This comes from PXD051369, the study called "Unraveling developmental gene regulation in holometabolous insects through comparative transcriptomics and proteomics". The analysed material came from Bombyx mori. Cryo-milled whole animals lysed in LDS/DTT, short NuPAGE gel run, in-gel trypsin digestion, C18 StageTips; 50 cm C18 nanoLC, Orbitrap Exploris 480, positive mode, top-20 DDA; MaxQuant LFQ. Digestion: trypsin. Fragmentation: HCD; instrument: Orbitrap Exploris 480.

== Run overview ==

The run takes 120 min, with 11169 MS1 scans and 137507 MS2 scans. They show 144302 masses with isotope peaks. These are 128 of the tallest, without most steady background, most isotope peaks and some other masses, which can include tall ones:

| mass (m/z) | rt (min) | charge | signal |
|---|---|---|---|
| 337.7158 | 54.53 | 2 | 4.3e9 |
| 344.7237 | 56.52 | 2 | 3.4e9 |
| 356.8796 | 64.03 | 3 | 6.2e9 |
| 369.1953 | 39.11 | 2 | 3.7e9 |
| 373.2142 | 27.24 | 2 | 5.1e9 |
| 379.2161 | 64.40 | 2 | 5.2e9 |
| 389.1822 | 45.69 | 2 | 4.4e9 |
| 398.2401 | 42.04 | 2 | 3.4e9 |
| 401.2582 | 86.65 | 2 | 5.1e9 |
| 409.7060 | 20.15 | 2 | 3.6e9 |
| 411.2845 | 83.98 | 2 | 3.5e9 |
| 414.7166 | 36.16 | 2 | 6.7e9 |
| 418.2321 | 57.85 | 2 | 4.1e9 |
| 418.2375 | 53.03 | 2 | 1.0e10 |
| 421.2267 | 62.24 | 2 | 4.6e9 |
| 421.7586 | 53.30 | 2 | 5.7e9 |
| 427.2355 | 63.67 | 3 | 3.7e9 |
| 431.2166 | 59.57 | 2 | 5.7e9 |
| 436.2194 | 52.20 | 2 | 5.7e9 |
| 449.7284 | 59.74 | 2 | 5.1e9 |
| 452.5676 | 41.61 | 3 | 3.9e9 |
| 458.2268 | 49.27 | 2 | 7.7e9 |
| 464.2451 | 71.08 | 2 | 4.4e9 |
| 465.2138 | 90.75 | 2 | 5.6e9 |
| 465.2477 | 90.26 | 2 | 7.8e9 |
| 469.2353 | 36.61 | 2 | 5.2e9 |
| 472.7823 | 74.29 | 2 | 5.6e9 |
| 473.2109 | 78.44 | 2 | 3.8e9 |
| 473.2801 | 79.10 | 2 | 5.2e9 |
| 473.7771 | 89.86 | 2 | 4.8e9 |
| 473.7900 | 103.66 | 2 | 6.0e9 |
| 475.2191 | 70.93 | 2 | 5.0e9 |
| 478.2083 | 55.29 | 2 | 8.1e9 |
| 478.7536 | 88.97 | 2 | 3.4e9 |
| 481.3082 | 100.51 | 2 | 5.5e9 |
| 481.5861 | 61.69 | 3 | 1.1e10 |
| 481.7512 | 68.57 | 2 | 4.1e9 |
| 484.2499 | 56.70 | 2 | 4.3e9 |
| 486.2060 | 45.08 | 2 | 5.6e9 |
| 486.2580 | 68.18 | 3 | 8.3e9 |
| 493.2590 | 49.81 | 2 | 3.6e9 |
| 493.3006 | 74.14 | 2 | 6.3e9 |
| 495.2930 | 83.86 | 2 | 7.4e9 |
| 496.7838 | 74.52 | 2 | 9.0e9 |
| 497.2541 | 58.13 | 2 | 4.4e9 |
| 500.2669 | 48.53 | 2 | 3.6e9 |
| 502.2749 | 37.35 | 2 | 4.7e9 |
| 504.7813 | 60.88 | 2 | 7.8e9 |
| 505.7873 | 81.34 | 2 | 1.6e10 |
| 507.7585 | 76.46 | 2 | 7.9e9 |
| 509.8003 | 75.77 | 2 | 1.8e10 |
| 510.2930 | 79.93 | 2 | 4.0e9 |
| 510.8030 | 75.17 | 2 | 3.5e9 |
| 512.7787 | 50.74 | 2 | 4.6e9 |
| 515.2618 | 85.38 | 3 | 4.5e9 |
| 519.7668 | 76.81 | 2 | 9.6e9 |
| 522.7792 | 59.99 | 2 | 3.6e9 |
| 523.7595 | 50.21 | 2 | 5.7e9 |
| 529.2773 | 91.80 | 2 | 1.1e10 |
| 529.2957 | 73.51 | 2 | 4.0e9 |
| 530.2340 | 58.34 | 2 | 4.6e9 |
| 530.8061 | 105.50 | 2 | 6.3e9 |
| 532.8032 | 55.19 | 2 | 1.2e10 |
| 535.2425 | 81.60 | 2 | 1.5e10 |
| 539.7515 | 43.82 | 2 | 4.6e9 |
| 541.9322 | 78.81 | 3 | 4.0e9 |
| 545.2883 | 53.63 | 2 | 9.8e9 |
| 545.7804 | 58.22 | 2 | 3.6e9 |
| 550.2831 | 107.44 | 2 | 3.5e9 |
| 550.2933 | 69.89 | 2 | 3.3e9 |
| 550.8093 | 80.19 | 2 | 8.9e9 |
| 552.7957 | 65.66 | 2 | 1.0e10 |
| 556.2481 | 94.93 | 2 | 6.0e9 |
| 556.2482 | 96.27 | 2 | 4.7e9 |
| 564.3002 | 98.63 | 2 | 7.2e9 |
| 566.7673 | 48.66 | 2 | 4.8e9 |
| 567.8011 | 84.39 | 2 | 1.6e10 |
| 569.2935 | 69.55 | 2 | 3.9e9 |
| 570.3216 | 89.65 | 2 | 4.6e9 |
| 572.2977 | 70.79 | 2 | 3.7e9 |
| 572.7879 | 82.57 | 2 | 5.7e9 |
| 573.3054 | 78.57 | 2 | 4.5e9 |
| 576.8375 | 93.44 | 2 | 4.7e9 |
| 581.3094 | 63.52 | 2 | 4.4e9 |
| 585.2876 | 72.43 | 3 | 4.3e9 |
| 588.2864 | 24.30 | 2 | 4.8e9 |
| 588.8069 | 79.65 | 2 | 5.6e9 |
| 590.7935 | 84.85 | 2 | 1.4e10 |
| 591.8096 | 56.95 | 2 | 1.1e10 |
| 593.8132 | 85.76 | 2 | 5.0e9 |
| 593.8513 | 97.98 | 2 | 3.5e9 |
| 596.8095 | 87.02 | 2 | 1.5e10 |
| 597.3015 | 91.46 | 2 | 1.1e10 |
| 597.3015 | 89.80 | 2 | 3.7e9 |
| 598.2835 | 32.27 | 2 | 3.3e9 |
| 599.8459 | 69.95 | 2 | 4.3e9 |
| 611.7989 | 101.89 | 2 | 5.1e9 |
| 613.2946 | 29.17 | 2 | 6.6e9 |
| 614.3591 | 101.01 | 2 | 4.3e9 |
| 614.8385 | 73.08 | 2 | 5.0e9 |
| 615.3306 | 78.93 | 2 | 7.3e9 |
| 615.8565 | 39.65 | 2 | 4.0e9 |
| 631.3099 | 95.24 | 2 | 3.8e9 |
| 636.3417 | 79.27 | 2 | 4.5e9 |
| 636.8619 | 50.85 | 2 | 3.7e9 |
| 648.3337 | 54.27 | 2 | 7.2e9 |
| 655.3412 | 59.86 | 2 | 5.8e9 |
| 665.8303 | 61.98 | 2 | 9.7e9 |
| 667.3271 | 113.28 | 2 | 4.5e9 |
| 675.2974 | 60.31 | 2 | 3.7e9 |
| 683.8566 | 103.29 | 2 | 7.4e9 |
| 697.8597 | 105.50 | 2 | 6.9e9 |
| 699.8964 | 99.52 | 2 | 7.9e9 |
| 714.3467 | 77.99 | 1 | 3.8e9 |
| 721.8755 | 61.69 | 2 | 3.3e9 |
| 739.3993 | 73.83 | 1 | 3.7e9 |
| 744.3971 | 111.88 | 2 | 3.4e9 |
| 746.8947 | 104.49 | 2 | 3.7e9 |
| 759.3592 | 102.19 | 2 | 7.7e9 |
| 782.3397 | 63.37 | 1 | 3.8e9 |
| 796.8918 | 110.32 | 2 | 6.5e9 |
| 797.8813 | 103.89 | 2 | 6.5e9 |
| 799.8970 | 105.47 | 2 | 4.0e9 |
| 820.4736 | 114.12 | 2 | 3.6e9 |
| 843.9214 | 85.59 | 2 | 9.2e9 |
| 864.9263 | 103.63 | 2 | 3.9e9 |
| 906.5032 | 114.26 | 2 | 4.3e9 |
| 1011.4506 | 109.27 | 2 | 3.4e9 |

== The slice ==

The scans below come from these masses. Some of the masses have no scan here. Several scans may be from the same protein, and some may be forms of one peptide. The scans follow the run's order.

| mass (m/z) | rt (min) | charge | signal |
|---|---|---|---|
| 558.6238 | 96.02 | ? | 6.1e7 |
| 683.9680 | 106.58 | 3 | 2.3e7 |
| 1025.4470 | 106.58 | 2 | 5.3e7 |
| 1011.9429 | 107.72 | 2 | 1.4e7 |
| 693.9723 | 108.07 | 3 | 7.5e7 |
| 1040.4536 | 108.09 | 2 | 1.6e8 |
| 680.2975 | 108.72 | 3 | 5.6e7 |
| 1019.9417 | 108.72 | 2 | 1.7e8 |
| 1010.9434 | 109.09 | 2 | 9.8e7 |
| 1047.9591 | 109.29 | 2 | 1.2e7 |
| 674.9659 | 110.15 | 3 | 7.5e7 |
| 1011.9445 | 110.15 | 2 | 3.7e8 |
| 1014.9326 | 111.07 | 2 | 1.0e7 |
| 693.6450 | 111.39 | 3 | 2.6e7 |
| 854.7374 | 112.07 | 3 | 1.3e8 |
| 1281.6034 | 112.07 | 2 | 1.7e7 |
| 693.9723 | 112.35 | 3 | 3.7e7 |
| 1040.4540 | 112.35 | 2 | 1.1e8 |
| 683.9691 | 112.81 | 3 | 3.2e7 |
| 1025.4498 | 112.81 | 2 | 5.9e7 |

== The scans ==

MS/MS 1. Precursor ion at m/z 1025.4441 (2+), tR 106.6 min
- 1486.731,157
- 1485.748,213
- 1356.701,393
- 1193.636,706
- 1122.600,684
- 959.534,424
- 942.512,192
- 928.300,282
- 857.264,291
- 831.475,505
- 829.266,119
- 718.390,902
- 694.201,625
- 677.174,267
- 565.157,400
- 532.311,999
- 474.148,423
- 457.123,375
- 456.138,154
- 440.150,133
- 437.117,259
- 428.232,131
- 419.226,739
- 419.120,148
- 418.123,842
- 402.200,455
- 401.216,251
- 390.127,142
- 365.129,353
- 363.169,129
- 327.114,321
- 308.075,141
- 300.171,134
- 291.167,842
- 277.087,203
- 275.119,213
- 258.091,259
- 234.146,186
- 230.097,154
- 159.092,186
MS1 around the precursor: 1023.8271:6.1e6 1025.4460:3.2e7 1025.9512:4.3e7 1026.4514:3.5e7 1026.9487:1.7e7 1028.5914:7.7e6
Match: [Formyl]-MNC[Carbamidomethyl]MEYAYQLWLQGSK - 85%
Peak labels: imm. W at 159.092, y2 at 234.146, y3 at 291.167, internal-LW at 300.171, internal-AYQ at 363.169, y4-H2O at 401.216, y4-NH3 at 402.200, y4 at 419.226, internal-QLW at 428.232, y5 at 532.311, b4 at 565.157, b5-NH3 at 677.174, b5 at 694.201, y6 at 718.390, a6 at 829.266, y7 at 831.475, b6 at 857.264, b7 at 928.300, y8-NH3 at 942.512, y8 at 959.534, y9 at 1122.600, y10 at 1193.636, y11 at 1356.701, y12 at 1485.748

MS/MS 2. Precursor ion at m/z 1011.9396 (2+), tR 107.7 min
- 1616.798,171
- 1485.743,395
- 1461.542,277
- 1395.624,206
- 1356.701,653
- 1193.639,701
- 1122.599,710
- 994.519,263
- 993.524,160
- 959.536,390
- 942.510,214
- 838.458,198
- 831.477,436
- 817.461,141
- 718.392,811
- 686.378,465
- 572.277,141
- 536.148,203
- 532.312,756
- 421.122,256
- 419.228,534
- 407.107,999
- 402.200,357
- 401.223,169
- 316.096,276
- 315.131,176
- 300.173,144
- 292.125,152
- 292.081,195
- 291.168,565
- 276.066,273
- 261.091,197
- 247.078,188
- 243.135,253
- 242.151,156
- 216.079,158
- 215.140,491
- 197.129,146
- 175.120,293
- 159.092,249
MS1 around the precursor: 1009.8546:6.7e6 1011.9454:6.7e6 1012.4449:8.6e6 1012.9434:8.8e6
Relative to scan 1, the neutral mass is about 27.01 Da lighter. The peaks in common include that scan's y5, y6, y7, y8, y9, y10, y11 and y12.
Match: MN[Deamidated]C[Carbamidomethyl]MEYAYQLWLQGSK - 98%
Peak labels: imm. W at 159.092, internal-QL at 242.151, b2 at 247.078, internal-ME at 261.091, internal-N[Deamidated]C[Carbamidomethyl] at 276.066, y3 at 291.168, internal-C[Carbamidomethyl]M at 292.081, internal-LW at 300.173, y4-NH3 at 402.200, b3 at 407.107, y4 at 419.228, internal-C[Carbamidomethyl]ME at 421.122, y5 at 532.312, internal-N[Deamidated]C[Carbamidomethyl]ME at 536.148, y6 at 718.392, y7 at 831.477, y8-NH3 at 942.510, y8 at 959.536, y9 at 1122.599, y10 at 1193.639, y11 at 1356.701, y12 at 1485.743, y13 at 1616.798

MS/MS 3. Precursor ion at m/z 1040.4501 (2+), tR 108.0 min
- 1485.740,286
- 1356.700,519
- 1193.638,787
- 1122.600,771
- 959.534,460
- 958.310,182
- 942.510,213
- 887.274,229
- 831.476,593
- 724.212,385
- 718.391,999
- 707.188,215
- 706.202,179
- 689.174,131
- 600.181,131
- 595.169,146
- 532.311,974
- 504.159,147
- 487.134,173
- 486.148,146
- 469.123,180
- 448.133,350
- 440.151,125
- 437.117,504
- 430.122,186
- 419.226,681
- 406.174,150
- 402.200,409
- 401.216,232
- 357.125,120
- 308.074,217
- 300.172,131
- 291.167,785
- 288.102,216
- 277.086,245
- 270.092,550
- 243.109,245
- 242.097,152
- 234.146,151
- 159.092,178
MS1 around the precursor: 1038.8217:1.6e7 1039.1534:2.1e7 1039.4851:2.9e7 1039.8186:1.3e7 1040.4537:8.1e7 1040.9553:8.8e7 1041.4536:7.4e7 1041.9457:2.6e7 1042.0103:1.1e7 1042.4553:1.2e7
Compared with scan 1, this peptide measures about 30.01 Da heavier. The peaks in common include that scan's y5, y6, y7, y8, y9, y10, y11 and y12. Moved by the same mass: scan 1's b4 to 595.169, b5 to 724.212, b6 to 887.274, b7 to 958.310.
Match: [Acetyl]-MNC[Carbamidomethyl]M[Oxidation]EYAYQLWLQGSK - 75%
Peak labels: imm. W at 159.092, y2 at 234.146, b2-H2O at 270.092, internal-M[Oxidation]E at 277.086, b2 at 288.102, y3 at 291.167, internal-LW at 300.172, internal-C[Carbamidomethyl]M[Oxidation] at 308.074, y4-H2O at 401.216, y4-NH3 at 402.200, y4 at 419.226, b3-H2O at 430.122, internal-C[Carbamidomethyl]M[Oxidation]E at 437.117, internal-M[Oxidation]EY at 440.151, b3 at 448.133, y5 at 532.311, b4 at 595.169, internal-C[Carbamidomethyl]M[Oxidation]EY at 600.181, b5-H2O at 706.202, b5-NH3 at 707.188, y6 at 718.391, b5 at 724.212, y7 at 831.476, b6 at 887.274, y8-NH3 at 942.510, b7 at 958.310, y8 at 959.534, y9 at 1122.600, y10 at 1193.638, y11 at 1356.700, y12 at 1485.740

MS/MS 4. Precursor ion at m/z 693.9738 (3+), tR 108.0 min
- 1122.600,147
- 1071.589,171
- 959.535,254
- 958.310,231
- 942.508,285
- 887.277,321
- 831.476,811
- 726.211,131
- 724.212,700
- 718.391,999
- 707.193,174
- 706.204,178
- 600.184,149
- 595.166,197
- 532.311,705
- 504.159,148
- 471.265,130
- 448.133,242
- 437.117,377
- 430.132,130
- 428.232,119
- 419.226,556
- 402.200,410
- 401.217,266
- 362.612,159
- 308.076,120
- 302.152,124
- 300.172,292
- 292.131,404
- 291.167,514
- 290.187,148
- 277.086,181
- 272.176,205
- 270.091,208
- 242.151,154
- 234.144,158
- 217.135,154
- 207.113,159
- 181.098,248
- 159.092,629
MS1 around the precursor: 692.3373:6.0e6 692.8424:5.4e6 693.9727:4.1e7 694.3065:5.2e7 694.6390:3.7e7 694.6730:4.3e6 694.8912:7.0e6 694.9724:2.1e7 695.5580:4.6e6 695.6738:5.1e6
Against scan 1, this peptide measures about 30.03 Da heavier. Recurring here: that scan's y2, y3, y4, y5, y6, y7, y8 and y9. Moved by the same mass: that scan's b5 to 724.212, b6 to 887.277, b7 to 958.310.
Match: [Acetyl]-MNC[Carbamidomethyl]M[Oxidation]EYAYQLWLQGSK - 85%
Peak labels: imm. W at 159.092, y2 at 234.144, internal-QL at 242.151, b2-H2O at 270.091, internal-LW-CO at 272.176, internal-M[Oxidation]E at 277.086, y3 at 291.167, internal-YQ at 292.131, internal-LW at 300.172, internal-C[Carbamidomethyl]M[Oxidation] at 308.076, y4-H2O at 401.217, y4-NH3 at 402.200, y4 at 419.226, internal-QLW at 428.232, internal-C[Carbamidomethyl]M[Oxidation]E at 437.117, b3 at 448.133, y8-H2O^2+ at 471.265, y5 at 532.311, b4 at 595.166, internal-C[Carbamidomethyl]M[Oxidation]EY at 600.184, b5-H2O at 706.204, y6 at 718.391, b5 at 724.212, y7 at 831.476, b6 at 887.277, y8-NH3 at 942.508, b7 at 958.310, y8 at 959.535, y9 at 1122.600

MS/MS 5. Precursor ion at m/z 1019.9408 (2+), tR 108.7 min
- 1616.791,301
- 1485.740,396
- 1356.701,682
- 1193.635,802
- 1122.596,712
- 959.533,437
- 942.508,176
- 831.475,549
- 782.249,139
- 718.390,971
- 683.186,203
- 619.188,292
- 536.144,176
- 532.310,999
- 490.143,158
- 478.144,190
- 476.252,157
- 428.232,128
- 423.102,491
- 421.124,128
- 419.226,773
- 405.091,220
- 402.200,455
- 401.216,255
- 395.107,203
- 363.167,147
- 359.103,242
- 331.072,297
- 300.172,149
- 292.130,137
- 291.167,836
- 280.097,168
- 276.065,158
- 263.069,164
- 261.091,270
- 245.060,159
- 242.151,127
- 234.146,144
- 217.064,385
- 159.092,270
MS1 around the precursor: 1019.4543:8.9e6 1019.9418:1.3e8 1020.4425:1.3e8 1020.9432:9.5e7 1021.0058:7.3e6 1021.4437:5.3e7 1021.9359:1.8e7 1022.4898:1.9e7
Against scan 2, this peptide measures about 16.00 Da heavier. The peaks in common include that scan's y6, y7, y8, y9, y10, y11, y12 and y13. Moved by the same mass: that scan's b3 to 423.102.
Match: M[Oxidation]N[Deamidated]C[Carbamidomethyl]MEYAYQLWLQGSK - 99%
Peak labels: imm. W at 159.092, y2 at 234.146, internal-QL at 242.151, b2-H2O at 245.060, internal-ME at 261.091, b2 at 263.069, internal-N[Deamidated]C[Carbamidomethyl] at 276.065, y3 at 291.167, internal-YQ at 292.130, internal-LW at 300.172, b3-CH4SO at 359.103, internal-AYQ at 363.167, a3 at 395.107, y4-H2O at 401.216, y4-NH3 at 402.200, b3-H2O at 405.091, y4 at 419.226, internal-C[Carbamidomethyl]ME at 421.124, b3 at 423.102, internal-QLW at 428.232, internal-AYQL at 476.252, b4-CH4SO at 490.143, y5 at 532.310, b5-CH4SO at 619.188, b5 at 683.186, y6 at 718.390, b6-CH4SO at 782.249, y7 at 831.475, y8-NH3 at 942.508, y8 at 959.533, y9 at 1122.596, y10 at 1193.635, y11 at 1356.701, y12 at 1485.740, y13 at 1616.791

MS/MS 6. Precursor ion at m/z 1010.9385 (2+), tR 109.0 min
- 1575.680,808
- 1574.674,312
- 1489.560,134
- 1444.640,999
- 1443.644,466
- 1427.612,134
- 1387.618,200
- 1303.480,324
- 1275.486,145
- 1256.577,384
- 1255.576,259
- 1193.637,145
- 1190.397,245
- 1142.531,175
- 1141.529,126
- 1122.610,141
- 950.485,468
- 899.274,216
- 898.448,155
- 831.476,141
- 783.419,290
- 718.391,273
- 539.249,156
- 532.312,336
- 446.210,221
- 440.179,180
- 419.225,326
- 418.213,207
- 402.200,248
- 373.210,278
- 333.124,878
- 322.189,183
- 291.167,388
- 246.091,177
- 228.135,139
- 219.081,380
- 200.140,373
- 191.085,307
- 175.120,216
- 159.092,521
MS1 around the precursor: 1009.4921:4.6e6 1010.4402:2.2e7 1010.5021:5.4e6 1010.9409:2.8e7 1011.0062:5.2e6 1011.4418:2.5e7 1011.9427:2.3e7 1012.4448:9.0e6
Match: SMNIMGMNNEDFNSIFR isolated at M+1 - 90%
Peak labels: y1 at 175.120, a2 at 191.085, b2 at 219.081, y2 at 322.189, b3 at 333.124, a4 at 418.213, b4 at 446.210, y6 at 783.419, y7 at 898.448, y9 at 1141.529, y9 isotope at 1142.531, y10 at 1255.576, y10 isotope at 1256.577, y12 at 1443.644, y12 isotope at 1444.640, y13 at 1574.674, y13 isotope at 1575.680

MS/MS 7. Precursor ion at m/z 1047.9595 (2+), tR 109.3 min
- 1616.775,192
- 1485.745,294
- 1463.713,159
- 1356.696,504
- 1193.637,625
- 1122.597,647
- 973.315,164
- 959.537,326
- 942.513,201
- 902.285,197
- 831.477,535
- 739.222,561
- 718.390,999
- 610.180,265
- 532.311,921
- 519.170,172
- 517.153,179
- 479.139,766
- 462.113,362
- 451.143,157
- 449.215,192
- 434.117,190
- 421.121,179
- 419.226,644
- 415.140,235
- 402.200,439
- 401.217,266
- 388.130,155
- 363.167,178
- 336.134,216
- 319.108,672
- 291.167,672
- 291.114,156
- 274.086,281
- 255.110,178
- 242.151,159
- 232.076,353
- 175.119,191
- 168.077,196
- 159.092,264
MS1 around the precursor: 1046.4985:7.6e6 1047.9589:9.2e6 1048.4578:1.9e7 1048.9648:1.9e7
Relative to scan 4, this peptide measures about 15.00 Da heavier. Recurring here: scan 4's y3, y4, y5, y6, y7, y8 and y9. Shifted by that mass: that scan's b4 to 610.180, b5 to 739.222, b6 to 902.285.
Match: [Carbamidomethyl]-M[Oxidation]NC[Carbamidomethyl]MEYAYQLWLQGSK - 70%
Peak labels: imm. W at 159.092, internal-QL at 242.151, b2-CH4SO at 255.110, a2 at 291.114, y3 at 291.167, b2 at 319.108, internal-AYQ at 363.167, y4-H2O at 401.217, y4-NH3 at 402.200, b3-CH4SO at 415.140, y4 at 419.226, internal-C[Carbamidomethyl]ME at 421.121, a3 at 451.143, b3-NH3 at 462.113, b3 at 479.139, y5 at 532.311, b4 at 610.180, y6 at 718.390, b5 at 739.222, y7 at 831.477, b6 at 902.285, y8-NH3 at 942.513, y8 at 959.537, y9 at 1122.597, y10 at 1193.637, y11 at 1356.696, y12 at 1485.745, y13 at 1616.775

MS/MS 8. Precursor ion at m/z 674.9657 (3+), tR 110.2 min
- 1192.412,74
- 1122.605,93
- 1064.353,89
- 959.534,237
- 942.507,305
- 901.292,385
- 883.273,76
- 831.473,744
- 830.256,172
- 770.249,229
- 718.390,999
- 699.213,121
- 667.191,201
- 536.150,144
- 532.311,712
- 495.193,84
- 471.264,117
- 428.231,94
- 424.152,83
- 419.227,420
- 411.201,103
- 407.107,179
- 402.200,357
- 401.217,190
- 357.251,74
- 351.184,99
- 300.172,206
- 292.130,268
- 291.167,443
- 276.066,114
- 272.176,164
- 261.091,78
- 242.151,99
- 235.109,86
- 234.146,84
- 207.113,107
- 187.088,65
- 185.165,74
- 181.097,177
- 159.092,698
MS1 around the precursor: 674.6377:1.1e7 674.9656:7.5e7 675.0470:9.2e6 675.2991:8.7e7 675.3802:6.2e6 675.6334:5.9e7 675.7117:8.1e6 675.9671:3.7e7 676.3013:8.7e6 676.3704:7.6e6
Same neutral mass as scan 2, in a different charge state, but 2 min later. The peaks in common include that scan's b3, y3, y4, y5, y6, y7, y8 and y9.
Match: MN[Deamidated]C[Carbamidomethyl]MEYAYQLWLQGSK - 95%
Peak labels: imm. W at 159.092, internal-YA-CO at 207.113, y2 at 234.146, internal-YA at 235.109, internal-QL at 242.151, internal-ME at 261.091, internal-LW-CO at 272.176, internal-N[Deamidated]C[Carbamidomethyl] at 276.066, y3 at 291.167, internal-YQ at 292.130, internal-LW at 300.172, y6-NH3^2+ at 351.184, y4-H2O at 401.217, y4-NH3 at 402.200, b3 at 407.107, y4 at 419.227, internal-MEY at 424.152, internal-QLW at 428.231, y8-H2O^2+ at 471.264, internal-MEYA at 495.193, y5 at 532.311, internal-N[Deamidated]C[Carbamidomethyl]ME at 536.150, b5 at 667.191, y6 at 718.390, b6 at 830.256, y7 at 831.473, b7-H2O at 883.273, b7 at 901.292, y8-NH3 at 942.507, y8 at 959.534, b8 at 1064.353, y9 at 1122.605, b9 at 1192.412

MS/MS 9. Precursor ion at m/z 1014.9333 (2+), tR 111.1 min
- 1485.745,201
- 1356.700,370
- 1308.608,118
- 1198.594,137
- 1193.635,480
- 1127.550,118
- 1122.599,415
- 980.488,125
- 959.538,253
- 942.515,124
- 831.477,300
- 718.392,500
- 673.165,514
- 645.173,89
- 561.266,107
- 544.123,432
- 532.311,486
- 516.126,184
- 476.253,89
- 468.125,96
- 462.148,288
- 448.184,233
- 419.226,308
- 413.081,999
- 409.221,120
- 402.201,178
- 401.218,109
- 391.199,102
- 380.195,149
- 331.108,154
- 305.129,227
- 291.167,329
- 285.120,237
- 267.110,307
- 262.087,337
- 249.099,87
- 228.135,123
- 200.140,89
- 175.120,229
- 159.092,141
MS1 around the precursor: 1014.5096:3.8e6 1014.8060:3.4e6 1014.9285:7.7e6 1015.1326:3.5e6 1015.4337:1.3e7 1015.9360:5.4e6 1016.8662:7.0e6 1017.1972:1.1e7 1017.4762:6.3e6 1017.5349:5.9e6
Relative to scan 5, this peptide measures about 10.01 Da lighter. The peaks in common include that scan's y5, y6, y7, y8, y9, y10, y11 and y12. Moved by the same mass: scan 5's b3 to 413.081, b5 to 673.165.
Match: M[Oxidation]NC[Trioxidation]MEYAYQLWLQGSK - 90%
Peak labels: imm. W at 159.092, b2 at 262.087, y3 at 291.167, y4-H2O at 401.218, y4-NH3 at 402.201, b3 at 413.081, y4 at 419.226, internal-AYQL at 476.253, a4 at 516.126, y5 at 532.311, b4 at 544.123, a5 at 645.173, b5 at 673.165, y6 at 718.392, y7 at 831.477, y8-NH3 at 942.515, y8 at 959.538, y9 at 1122.599, y10 at 1193.635, y11 at 1356.700, y12 at 1485.745

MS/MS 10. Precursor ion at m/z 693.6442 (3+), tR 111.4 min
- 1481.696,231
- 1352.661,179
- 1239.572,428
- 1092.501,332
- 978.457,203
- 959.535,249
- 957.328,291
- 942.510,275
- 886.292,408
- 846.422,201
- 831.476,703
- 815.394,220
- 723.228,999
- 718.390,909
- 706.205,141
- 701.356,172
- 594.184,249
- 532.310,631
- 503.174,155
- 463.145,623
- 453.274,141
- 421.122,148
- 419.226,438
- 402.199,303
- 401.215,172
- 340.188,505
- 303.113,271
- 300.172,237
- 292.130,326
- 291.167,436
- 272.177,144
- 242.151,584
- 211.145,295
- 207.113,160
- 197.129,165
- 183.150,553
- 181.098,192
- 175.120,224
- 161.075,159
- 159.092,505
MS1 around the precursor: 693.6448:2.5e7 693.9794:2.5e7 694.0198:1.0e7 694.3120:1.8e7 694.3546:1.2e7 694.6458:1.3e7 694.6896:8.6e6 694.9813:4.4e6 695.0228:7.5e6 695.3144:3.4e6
Relative to scan 1, this peptide measures about 29.04 Da heavier. The peaks in common include that scan's y3, y4, y5, y6, y7 and y8. Shifted by that mass: scan 1's b4 to 594.184, b5 to 723.228, b6 to 886.292, b7 to 957.328.
Match: [Carbamidomethyl]-MNC[Carbamidomethyl]MEYAYQLWLQGSK - 65%; alternatively M[Carbamidomethyl]NC[Carbamidomethyl]MEYAYQLWLQGSK - 5%
The fragments leave the site open.
Peak labels (top candidate): imm. W at 159.092, a1 at 161.075, internal-QL at 242.151, internal-LW-CO at 272.177, y3 at 291.167, internal-YQ at 292.130, internal-LW at 300.172, b2 at 303.113, y4-H2O at 401.215, y4-NH3 at 402.199, y4 at 419.226, internal-C[Carbamidomethyl]ME at 421.122, b3 at 463.145, y5 at 532.310, b4 at 594.184, b5-NH3 at 706.205, y6 at 718.390, b5 at 723.228, y7 at 831.476, b6 at 886.292, y8-NH3 at 942.510, b7 at 957.328, y8 at 959.535

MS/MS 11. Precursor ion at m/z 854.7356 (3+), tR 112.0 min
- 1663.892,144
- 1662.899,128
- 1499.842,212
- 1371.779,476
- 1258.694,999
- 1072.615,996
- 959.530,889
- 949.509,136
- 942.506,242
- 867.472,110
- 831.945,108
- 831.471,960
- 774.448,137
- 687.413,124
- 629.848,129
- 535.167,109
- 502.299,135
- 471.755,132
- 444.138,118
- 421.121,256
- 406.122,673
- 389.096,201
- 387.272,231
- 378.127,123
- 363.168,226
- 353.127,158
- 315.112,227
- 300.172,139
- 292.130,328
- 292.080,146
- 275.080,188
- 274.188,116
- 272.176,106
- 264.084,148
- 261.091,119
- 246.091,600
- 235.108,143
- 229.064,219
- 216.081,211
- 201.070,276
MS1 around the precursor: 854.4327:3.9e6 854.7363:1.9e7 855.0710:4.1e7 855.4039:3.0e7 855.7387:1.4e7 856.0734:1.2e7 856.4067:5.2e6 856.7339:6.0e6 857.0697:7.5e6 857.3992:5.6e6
Match: MNC[Carbamidomethyl]MEYAYQLWLQGSK[Carbamidomethyl]DIVR - 90%
Peak labels: b2-NH3 at 229.064, internal-YA at 235.108, b2 at 246.091, internal-ME at 261.091, internal-C[Carbamidomethyl]M-CO at 264.084, internal-LW-CO at 272.176, y2 at 274.188, internal-NC[Carbamidomethyl] at 275.080, internal-C[Carbamidomethyl]M at 292.080, internal-YQ at 292.130, internal-LW at 300.172, internal-AYQ at 363.168, a3 at 378.127, y3 at 387.272, b3-NH3 at 389.096, b3 at 406.122, internal-C[Carbamidomethyl]ME at 421.121, y8-NH3^2+ at 471.755, y4 at 502.299, internal-NC[Carbamidomethyl]ME at 535.167, y10^2+ at 629.848, y5 at 687.413, y6 at 774.448, y7 at 831.471, y14^2+ at 867.472, y8-NH3 at 942.506, y8 at 959.530, y9 at 1072.615, y10 at 1258.694, y11 at 1371.779, y12 at 1499.842, y13 at 1662.899, y13 isotope at 1663.892

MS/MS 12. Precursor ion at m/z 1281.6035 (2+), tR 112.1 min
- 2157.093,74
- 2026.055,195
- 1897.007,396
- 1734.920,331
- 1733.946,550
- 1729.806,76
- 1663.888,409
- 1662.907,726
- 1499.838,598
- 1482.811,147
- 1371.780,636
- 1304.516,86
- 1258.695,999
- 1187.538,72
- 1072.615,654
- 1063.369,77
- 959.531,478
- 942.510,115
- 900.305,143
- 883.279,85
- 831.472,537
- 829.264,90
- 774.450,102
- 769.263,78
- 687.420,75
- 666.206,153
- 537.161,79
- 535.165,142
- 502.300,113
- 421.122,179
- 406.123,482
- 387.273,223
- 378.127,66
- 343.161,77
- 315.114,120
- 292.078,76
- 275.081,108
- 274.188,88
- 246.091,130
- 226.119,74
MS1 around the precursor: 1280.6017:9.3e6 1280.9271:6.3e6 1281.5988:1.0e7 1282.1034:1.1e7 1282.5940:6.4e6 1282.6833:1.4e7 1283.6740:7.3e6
Same neutral mass as scan 11, at another charge and at about the same time. The peaks in common include scan 11's y6, y7, y8, y9, y10, y11, y12 and y13.
Match: MNC[Carbamidomethyl]MEYAYQLWLQGSK[Carbamidomethyl]DIVR - 90%
Peak labels: b2 at 246.091, y2 at 274.188, internal-NC[Carbamidomethyl] at 275.081, internal-C[Carbamidomethyl]M at 292.078, a3 at 378.127, y3 at 387.273, b3 at 406.123, internal-C[Carbamidomethyl]ME at 421.122, y4 at 502.300, internal-NC[Carbamidomethyl]ME at 535.165, b4 at 537.161, b5 at 666.206, y5 at 687.420, y6 at 774.450, b6 at 829.264, y7 at 831.472, b7-NH3 at 883.279, b7 at 900.305, y8-NH3 at 942.510, y8 at 959.531, b8 at 1063.369, y9 at 1072.615, y10 at 1258.695, b10 at 1304.516, y11 at 1371.780, y12-NH3 at 1482.811, y12 at 1499.838, y13 at 1662.907, y14 at 1733.946, y15 at 1897.007, y16 at 2026.055, y17 at 2157.093

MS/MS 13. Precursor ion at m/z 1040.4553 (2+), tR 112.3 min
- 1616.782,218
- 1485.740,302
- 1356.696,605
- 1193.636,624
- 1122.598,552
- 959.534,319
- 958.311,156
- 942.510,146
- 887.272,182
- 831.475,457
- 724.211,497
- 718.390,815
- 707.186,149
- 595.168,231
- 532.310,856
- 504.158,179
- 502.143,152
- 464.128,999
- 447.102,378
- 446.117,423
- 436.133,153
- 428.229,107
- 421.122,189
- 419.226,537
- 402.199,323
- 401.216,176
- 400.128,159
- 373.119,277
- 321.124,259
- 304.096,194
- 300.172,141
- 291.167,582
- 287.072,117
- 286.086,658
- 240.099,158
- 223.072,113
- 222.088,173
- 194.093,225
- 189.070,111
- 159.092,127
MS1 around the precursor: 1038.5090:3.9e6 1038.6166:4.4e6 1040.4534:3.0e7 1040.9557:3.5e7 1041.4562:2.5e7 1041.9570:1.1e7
Same neutral mass as scan 4, in a different charge state, but 4 min later. A modification may sit on another residue here, which would move the fragments between the two sites. Recurring here: that scan's b7, y3, y4, y5, y6, y7, y8 and y9.
Match: [Acetyl]-M[Oxidation]NC[Carbamidomethyl]MEYAYQLWLQGSK - 55%
Peak labels: imm. W at 159.092, b2-CH4SO at 240.099, b2-H2O at 286.086, b2-NH3 at 287.072, y3 at 291.167, internal-LW at 300.172, b2 at 304.096, b3-CH4SO at 400.128, y4-H2O at 401.216, y4-NH3 at 402.199, y4 at 419.226, internal-C[Carbamidomethyl]ME at 421.122, internal-QLW at 428.229, a3 at 436.133, b3-H2O at 446.117, b3-NH3 at 447.102, b3 at 464.128, y5 at 532.310, b4 at 595.168, b5-NH3 at 707.186, y6 at 718.390, b5 at 724.211, y7 at 831.475, b6 at 887.272, y8-NH3 at 942.510, b7 at 958.311, y8 at 959.534, y9 at 1122.598, y10 at 1193.636, y11 at 1356.696, y12 at 1485.740, y13 at 1616.782

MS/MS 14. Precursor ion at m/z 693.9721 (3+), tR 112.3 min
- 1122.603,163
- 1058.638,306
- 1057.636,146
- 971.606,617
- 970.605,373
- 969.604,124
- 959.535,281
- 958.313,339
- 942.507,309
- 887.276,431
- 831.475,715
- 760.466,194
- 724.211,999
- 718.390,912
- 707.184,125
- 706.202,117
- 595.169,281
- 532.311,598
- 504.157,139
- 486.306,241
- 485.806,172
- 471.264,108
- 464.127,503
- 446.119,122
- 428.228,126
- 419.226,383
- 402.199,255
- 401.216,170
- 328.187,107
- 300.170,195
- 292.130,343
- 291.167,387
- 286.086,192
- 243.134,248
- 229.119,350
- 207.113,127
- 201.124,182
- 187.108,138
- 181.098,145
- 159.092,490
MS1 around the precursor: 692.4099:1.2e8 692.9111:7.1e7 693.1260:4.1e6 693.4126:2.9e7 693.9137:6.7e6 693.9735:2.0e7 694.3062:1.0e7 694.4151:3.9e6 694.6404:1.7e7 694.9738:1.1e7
Same precursor as scan 4, but 4 min later. A modification may sit on another residue here, which would move the fragments between the two sites. Shared peaks include scan 4's b7, y3, y4, y5, y6, y7, y8 and y9.
Match: [Acetyl]-M[Oxidation]NC[Carbamidomethyl]MEYAYQLWLQGSK - 85%
Peak labels: imm. W at 159.092, b2-H2O at 286.086, y3 at 291.167, internal-YQ at 292.130, internal-LW at 300.170, y4-H2O at 401.216, y4-NH3 at 402.199, y4 at 419.226, internal-QLW at 428.228, b3-H2O at 446.119, b3 at 464.127, y8-H2O^2+ at 471.264, y5 at 532.311, b4 at 595.169, b5-H2O at 706.202, b5-NH3 at 707.184, y6 at 718.390, b5 at 724.211, y7 at 831.475, b6 at 887.276, y8-NH3 at 942.507, b7 at 958.313, y8 at 959.535, y9 at 1122.603

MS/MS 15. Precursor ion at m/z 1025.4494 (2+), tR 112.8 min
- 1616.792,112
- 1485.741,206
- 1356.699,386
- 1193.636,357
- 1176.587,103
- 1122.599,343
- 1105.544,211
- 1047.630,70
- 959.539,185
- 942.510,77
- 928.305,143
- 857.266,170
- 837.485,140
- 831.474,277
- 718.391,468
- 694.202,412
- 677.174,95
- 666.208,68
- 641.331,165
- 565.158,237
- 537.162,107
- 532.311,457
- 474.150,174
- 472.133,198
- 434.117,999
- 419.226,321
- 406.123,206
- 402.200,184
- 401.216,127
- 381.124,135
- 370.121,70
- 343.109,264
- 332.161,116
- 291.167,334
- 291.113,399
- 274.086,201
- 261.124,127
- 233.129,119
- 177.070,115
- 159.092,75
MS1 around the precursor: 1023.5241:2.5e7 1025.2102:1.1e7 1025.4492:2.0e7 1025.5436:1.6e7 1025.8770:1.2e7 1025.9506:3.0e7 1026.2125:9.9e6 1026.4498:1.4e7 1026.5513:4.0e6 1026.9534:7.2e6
The same precursor as scan 1, but 6 min later. Recurring here: scan 1's y5, y6, y7, y8, y9, y10, y11 and y12.
Match: [Formyl]-MNC[Carbamidomethyl]MEYAYQLWLQGSK - 90%
Peak labels: imm. W at 159.092, b2 at 274.086, y3 at 291.167, y4-H2O at 401.216, y4-NH3 at 402.200, a3 at 406.123, y4 at 419.226, b3 at 434.117, y5 at 532.311, a4 at 537.162, b4 at 565.158, a5 at 666.208, b5-NH3 at 677.174, b5 at 694.202, y6 at 718.391, y7 at 831.474, b6 at 857.266, b7 at 928.305, y8-NH3 at 942.510, y8 at 959.539, y9 at 1122.599, y10 at 1193.636, y11 at 1356.699, y12 at 1485.741, y13 at 1616.792

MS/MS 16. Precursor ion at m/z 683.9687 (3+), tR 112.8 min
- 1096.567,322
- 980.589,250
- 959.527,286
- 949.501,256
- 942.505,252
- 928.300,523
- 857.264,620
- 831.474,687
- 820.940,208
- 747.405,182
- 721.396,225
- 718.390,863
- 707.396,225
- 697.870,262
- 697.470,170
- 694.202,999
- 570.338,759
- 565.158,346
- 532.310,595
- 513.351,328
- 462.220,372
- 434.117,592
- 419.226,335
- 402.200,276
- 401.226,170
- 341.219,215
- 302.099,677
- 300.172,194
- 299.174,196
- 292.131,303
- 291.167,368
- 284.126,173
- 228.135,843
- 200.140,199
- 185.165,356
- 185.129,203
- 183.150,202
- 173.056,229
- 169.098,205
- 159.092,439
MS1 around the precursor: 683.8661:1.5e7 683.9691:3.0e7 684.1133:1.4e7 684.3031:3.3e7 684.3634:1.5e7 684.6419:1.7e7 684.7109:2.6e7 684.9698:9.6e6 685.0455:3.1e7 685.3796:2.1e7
The same neutral mass as scan 15, in a different charge state and at about the same time. The peaks in common include that scan's b6, b7, y3, y4, y5, y6, y7 and y8.
Match: [Formyl]-MNC[Carbamidomethyl]MEYAYQLWLQGSK - 90%
Peak labels: imm. W at 159.092, y3 at 291.167, internal-YQ at 292.131, internal-LQG at 299.174, internal-LW at 300.172, y4-NH3 at 402.200, y4 at 419.226, b3 at 434.117, y5 at 532.310, b4 at 565.158, b5 at 694.202, y6 at 718.390, y7 at 831.474, b6 at 857.264, b7 at 928.300, y8-NH3 at 942.505, y8 at 959.527

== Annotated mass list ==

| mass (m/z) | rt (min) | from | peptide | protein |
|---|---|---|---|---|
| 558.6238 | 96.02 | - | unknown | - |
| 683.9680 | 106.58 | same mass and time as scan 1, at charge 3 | [Formyl]-MNC[Carbamidomethyl]MEYAYQLWLQGSK | LP3 (or a close relative) |
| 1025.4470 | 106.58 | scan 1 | [Formyl]-MNC[Carbamidomethyl]MEYAYQLWLQGSK | LP3 (or a close relative) |
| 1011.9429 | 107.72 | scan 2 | MN[Deamidated]C[Carbamidomethyl]MEYAYQLWLQGSK | LP3 (or a close relative) |
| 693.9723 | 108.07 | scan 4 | [Acetyl]-MNC[Carbamidomethyl]M[Oxidation]EYAYQLWLQGSK | LP3 (or a close relative) |
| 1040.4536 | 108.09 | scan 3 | [Acetyl]-MNC[Carbamidomethyl]M[Oxidation]EYAYQLWLQGSK (uncertain) | LP3 (or a close relative), if the peptide is right |
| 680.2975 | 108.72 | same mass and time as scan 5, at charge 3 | M[Oxidation]N[Deamidated]C[Carbamidomethyl]MEYAYQLWLQGSK | LP3 (or a close relative) |
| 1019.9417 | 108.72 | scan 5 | M[Oxidation]N[Deamidated]C[Carbamidomethyl]MEYAYQLWLQGSK | LP3 (or a close relative) |
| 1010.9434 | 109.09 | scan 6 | SMNIMGMNNEDFNSIFR isolated at M+1 | Myosin heavy chain, non-muscle (A0A8R2QZ55) |
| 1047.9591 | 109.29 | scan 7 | [Carbamidomethyl]-M[Oxidation]NC[Carbamidomethyl]MEYAYQLWLQGSK (uncertain) | LP3 (or a close relative), if the peptide is right |
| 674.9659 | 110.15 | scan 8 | MN[Deamidated]C[Carbamidomethyl]MEYAYQLWLQGSK | LP3 (or a close relative) |
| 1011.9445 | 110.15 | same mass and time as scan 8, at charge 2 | MN[Deamidated]C[Carbamidomethyl]MEYAYQLWLQGSK | LP3 (or a close relative) |
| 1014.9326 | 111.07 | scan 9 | M[Oxidation]NC[Trioxidation]MEYAYQLWLQGSK | LP3 (or a close relative) |
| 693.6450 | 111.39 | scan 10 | [Carbamidomethyl]-MNC[Carbamidomethyl]MEYAYQLWLQGSK (uncertain) | LP3 (or a close relative), if the peptide is right |
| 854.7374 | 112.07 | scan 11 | MNC[Carbamidomethyl]MEYAYQLWLQGSK[Carbamidomethyl]DIVR | LP3 (or a close relative) |
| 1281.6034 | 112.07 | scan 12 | MNC[Carbamidomethyl]MEYAYQLWLQGSK[Carbamidomethyl]DIVR | LP3 (or a close relative) |
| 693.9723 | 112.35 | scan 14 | [Acetyl]-M[Oxidation]NC[Carbamidomethyl]MEYAYQLWLQGSK | LP3 (or a close relative) |
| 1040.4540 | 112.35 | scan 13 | [Acetyl]-M[Oxidation]NC[Carbamidomethyl]MEYAYQLWLQGSK (uncertain) | LP3 (or a close relative), if the peptide is right |
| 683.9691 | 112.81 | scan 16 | [Formyl]-MNC[Carbamidomethyl]MEYAYQLWLQGSK | LP3 (or a close relative) |
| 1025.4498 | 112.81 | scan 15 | [Formyl]-MNC[Carbamidomethyl]MEYAYQLWLQGSK | LP3 (or a close relative) |

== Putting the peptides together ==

- Scans 1, 2, 4, 5, 8, 9, 11, 12, 14, 15 and 16: 2 peptides of Low molecular mass lipoprotein 3 (LP3, Q00802). These scans cover residues 72-91 of its 256 residues. Each could also come from a close relative. Scans 3, 7, 10 and 13 may belong here too.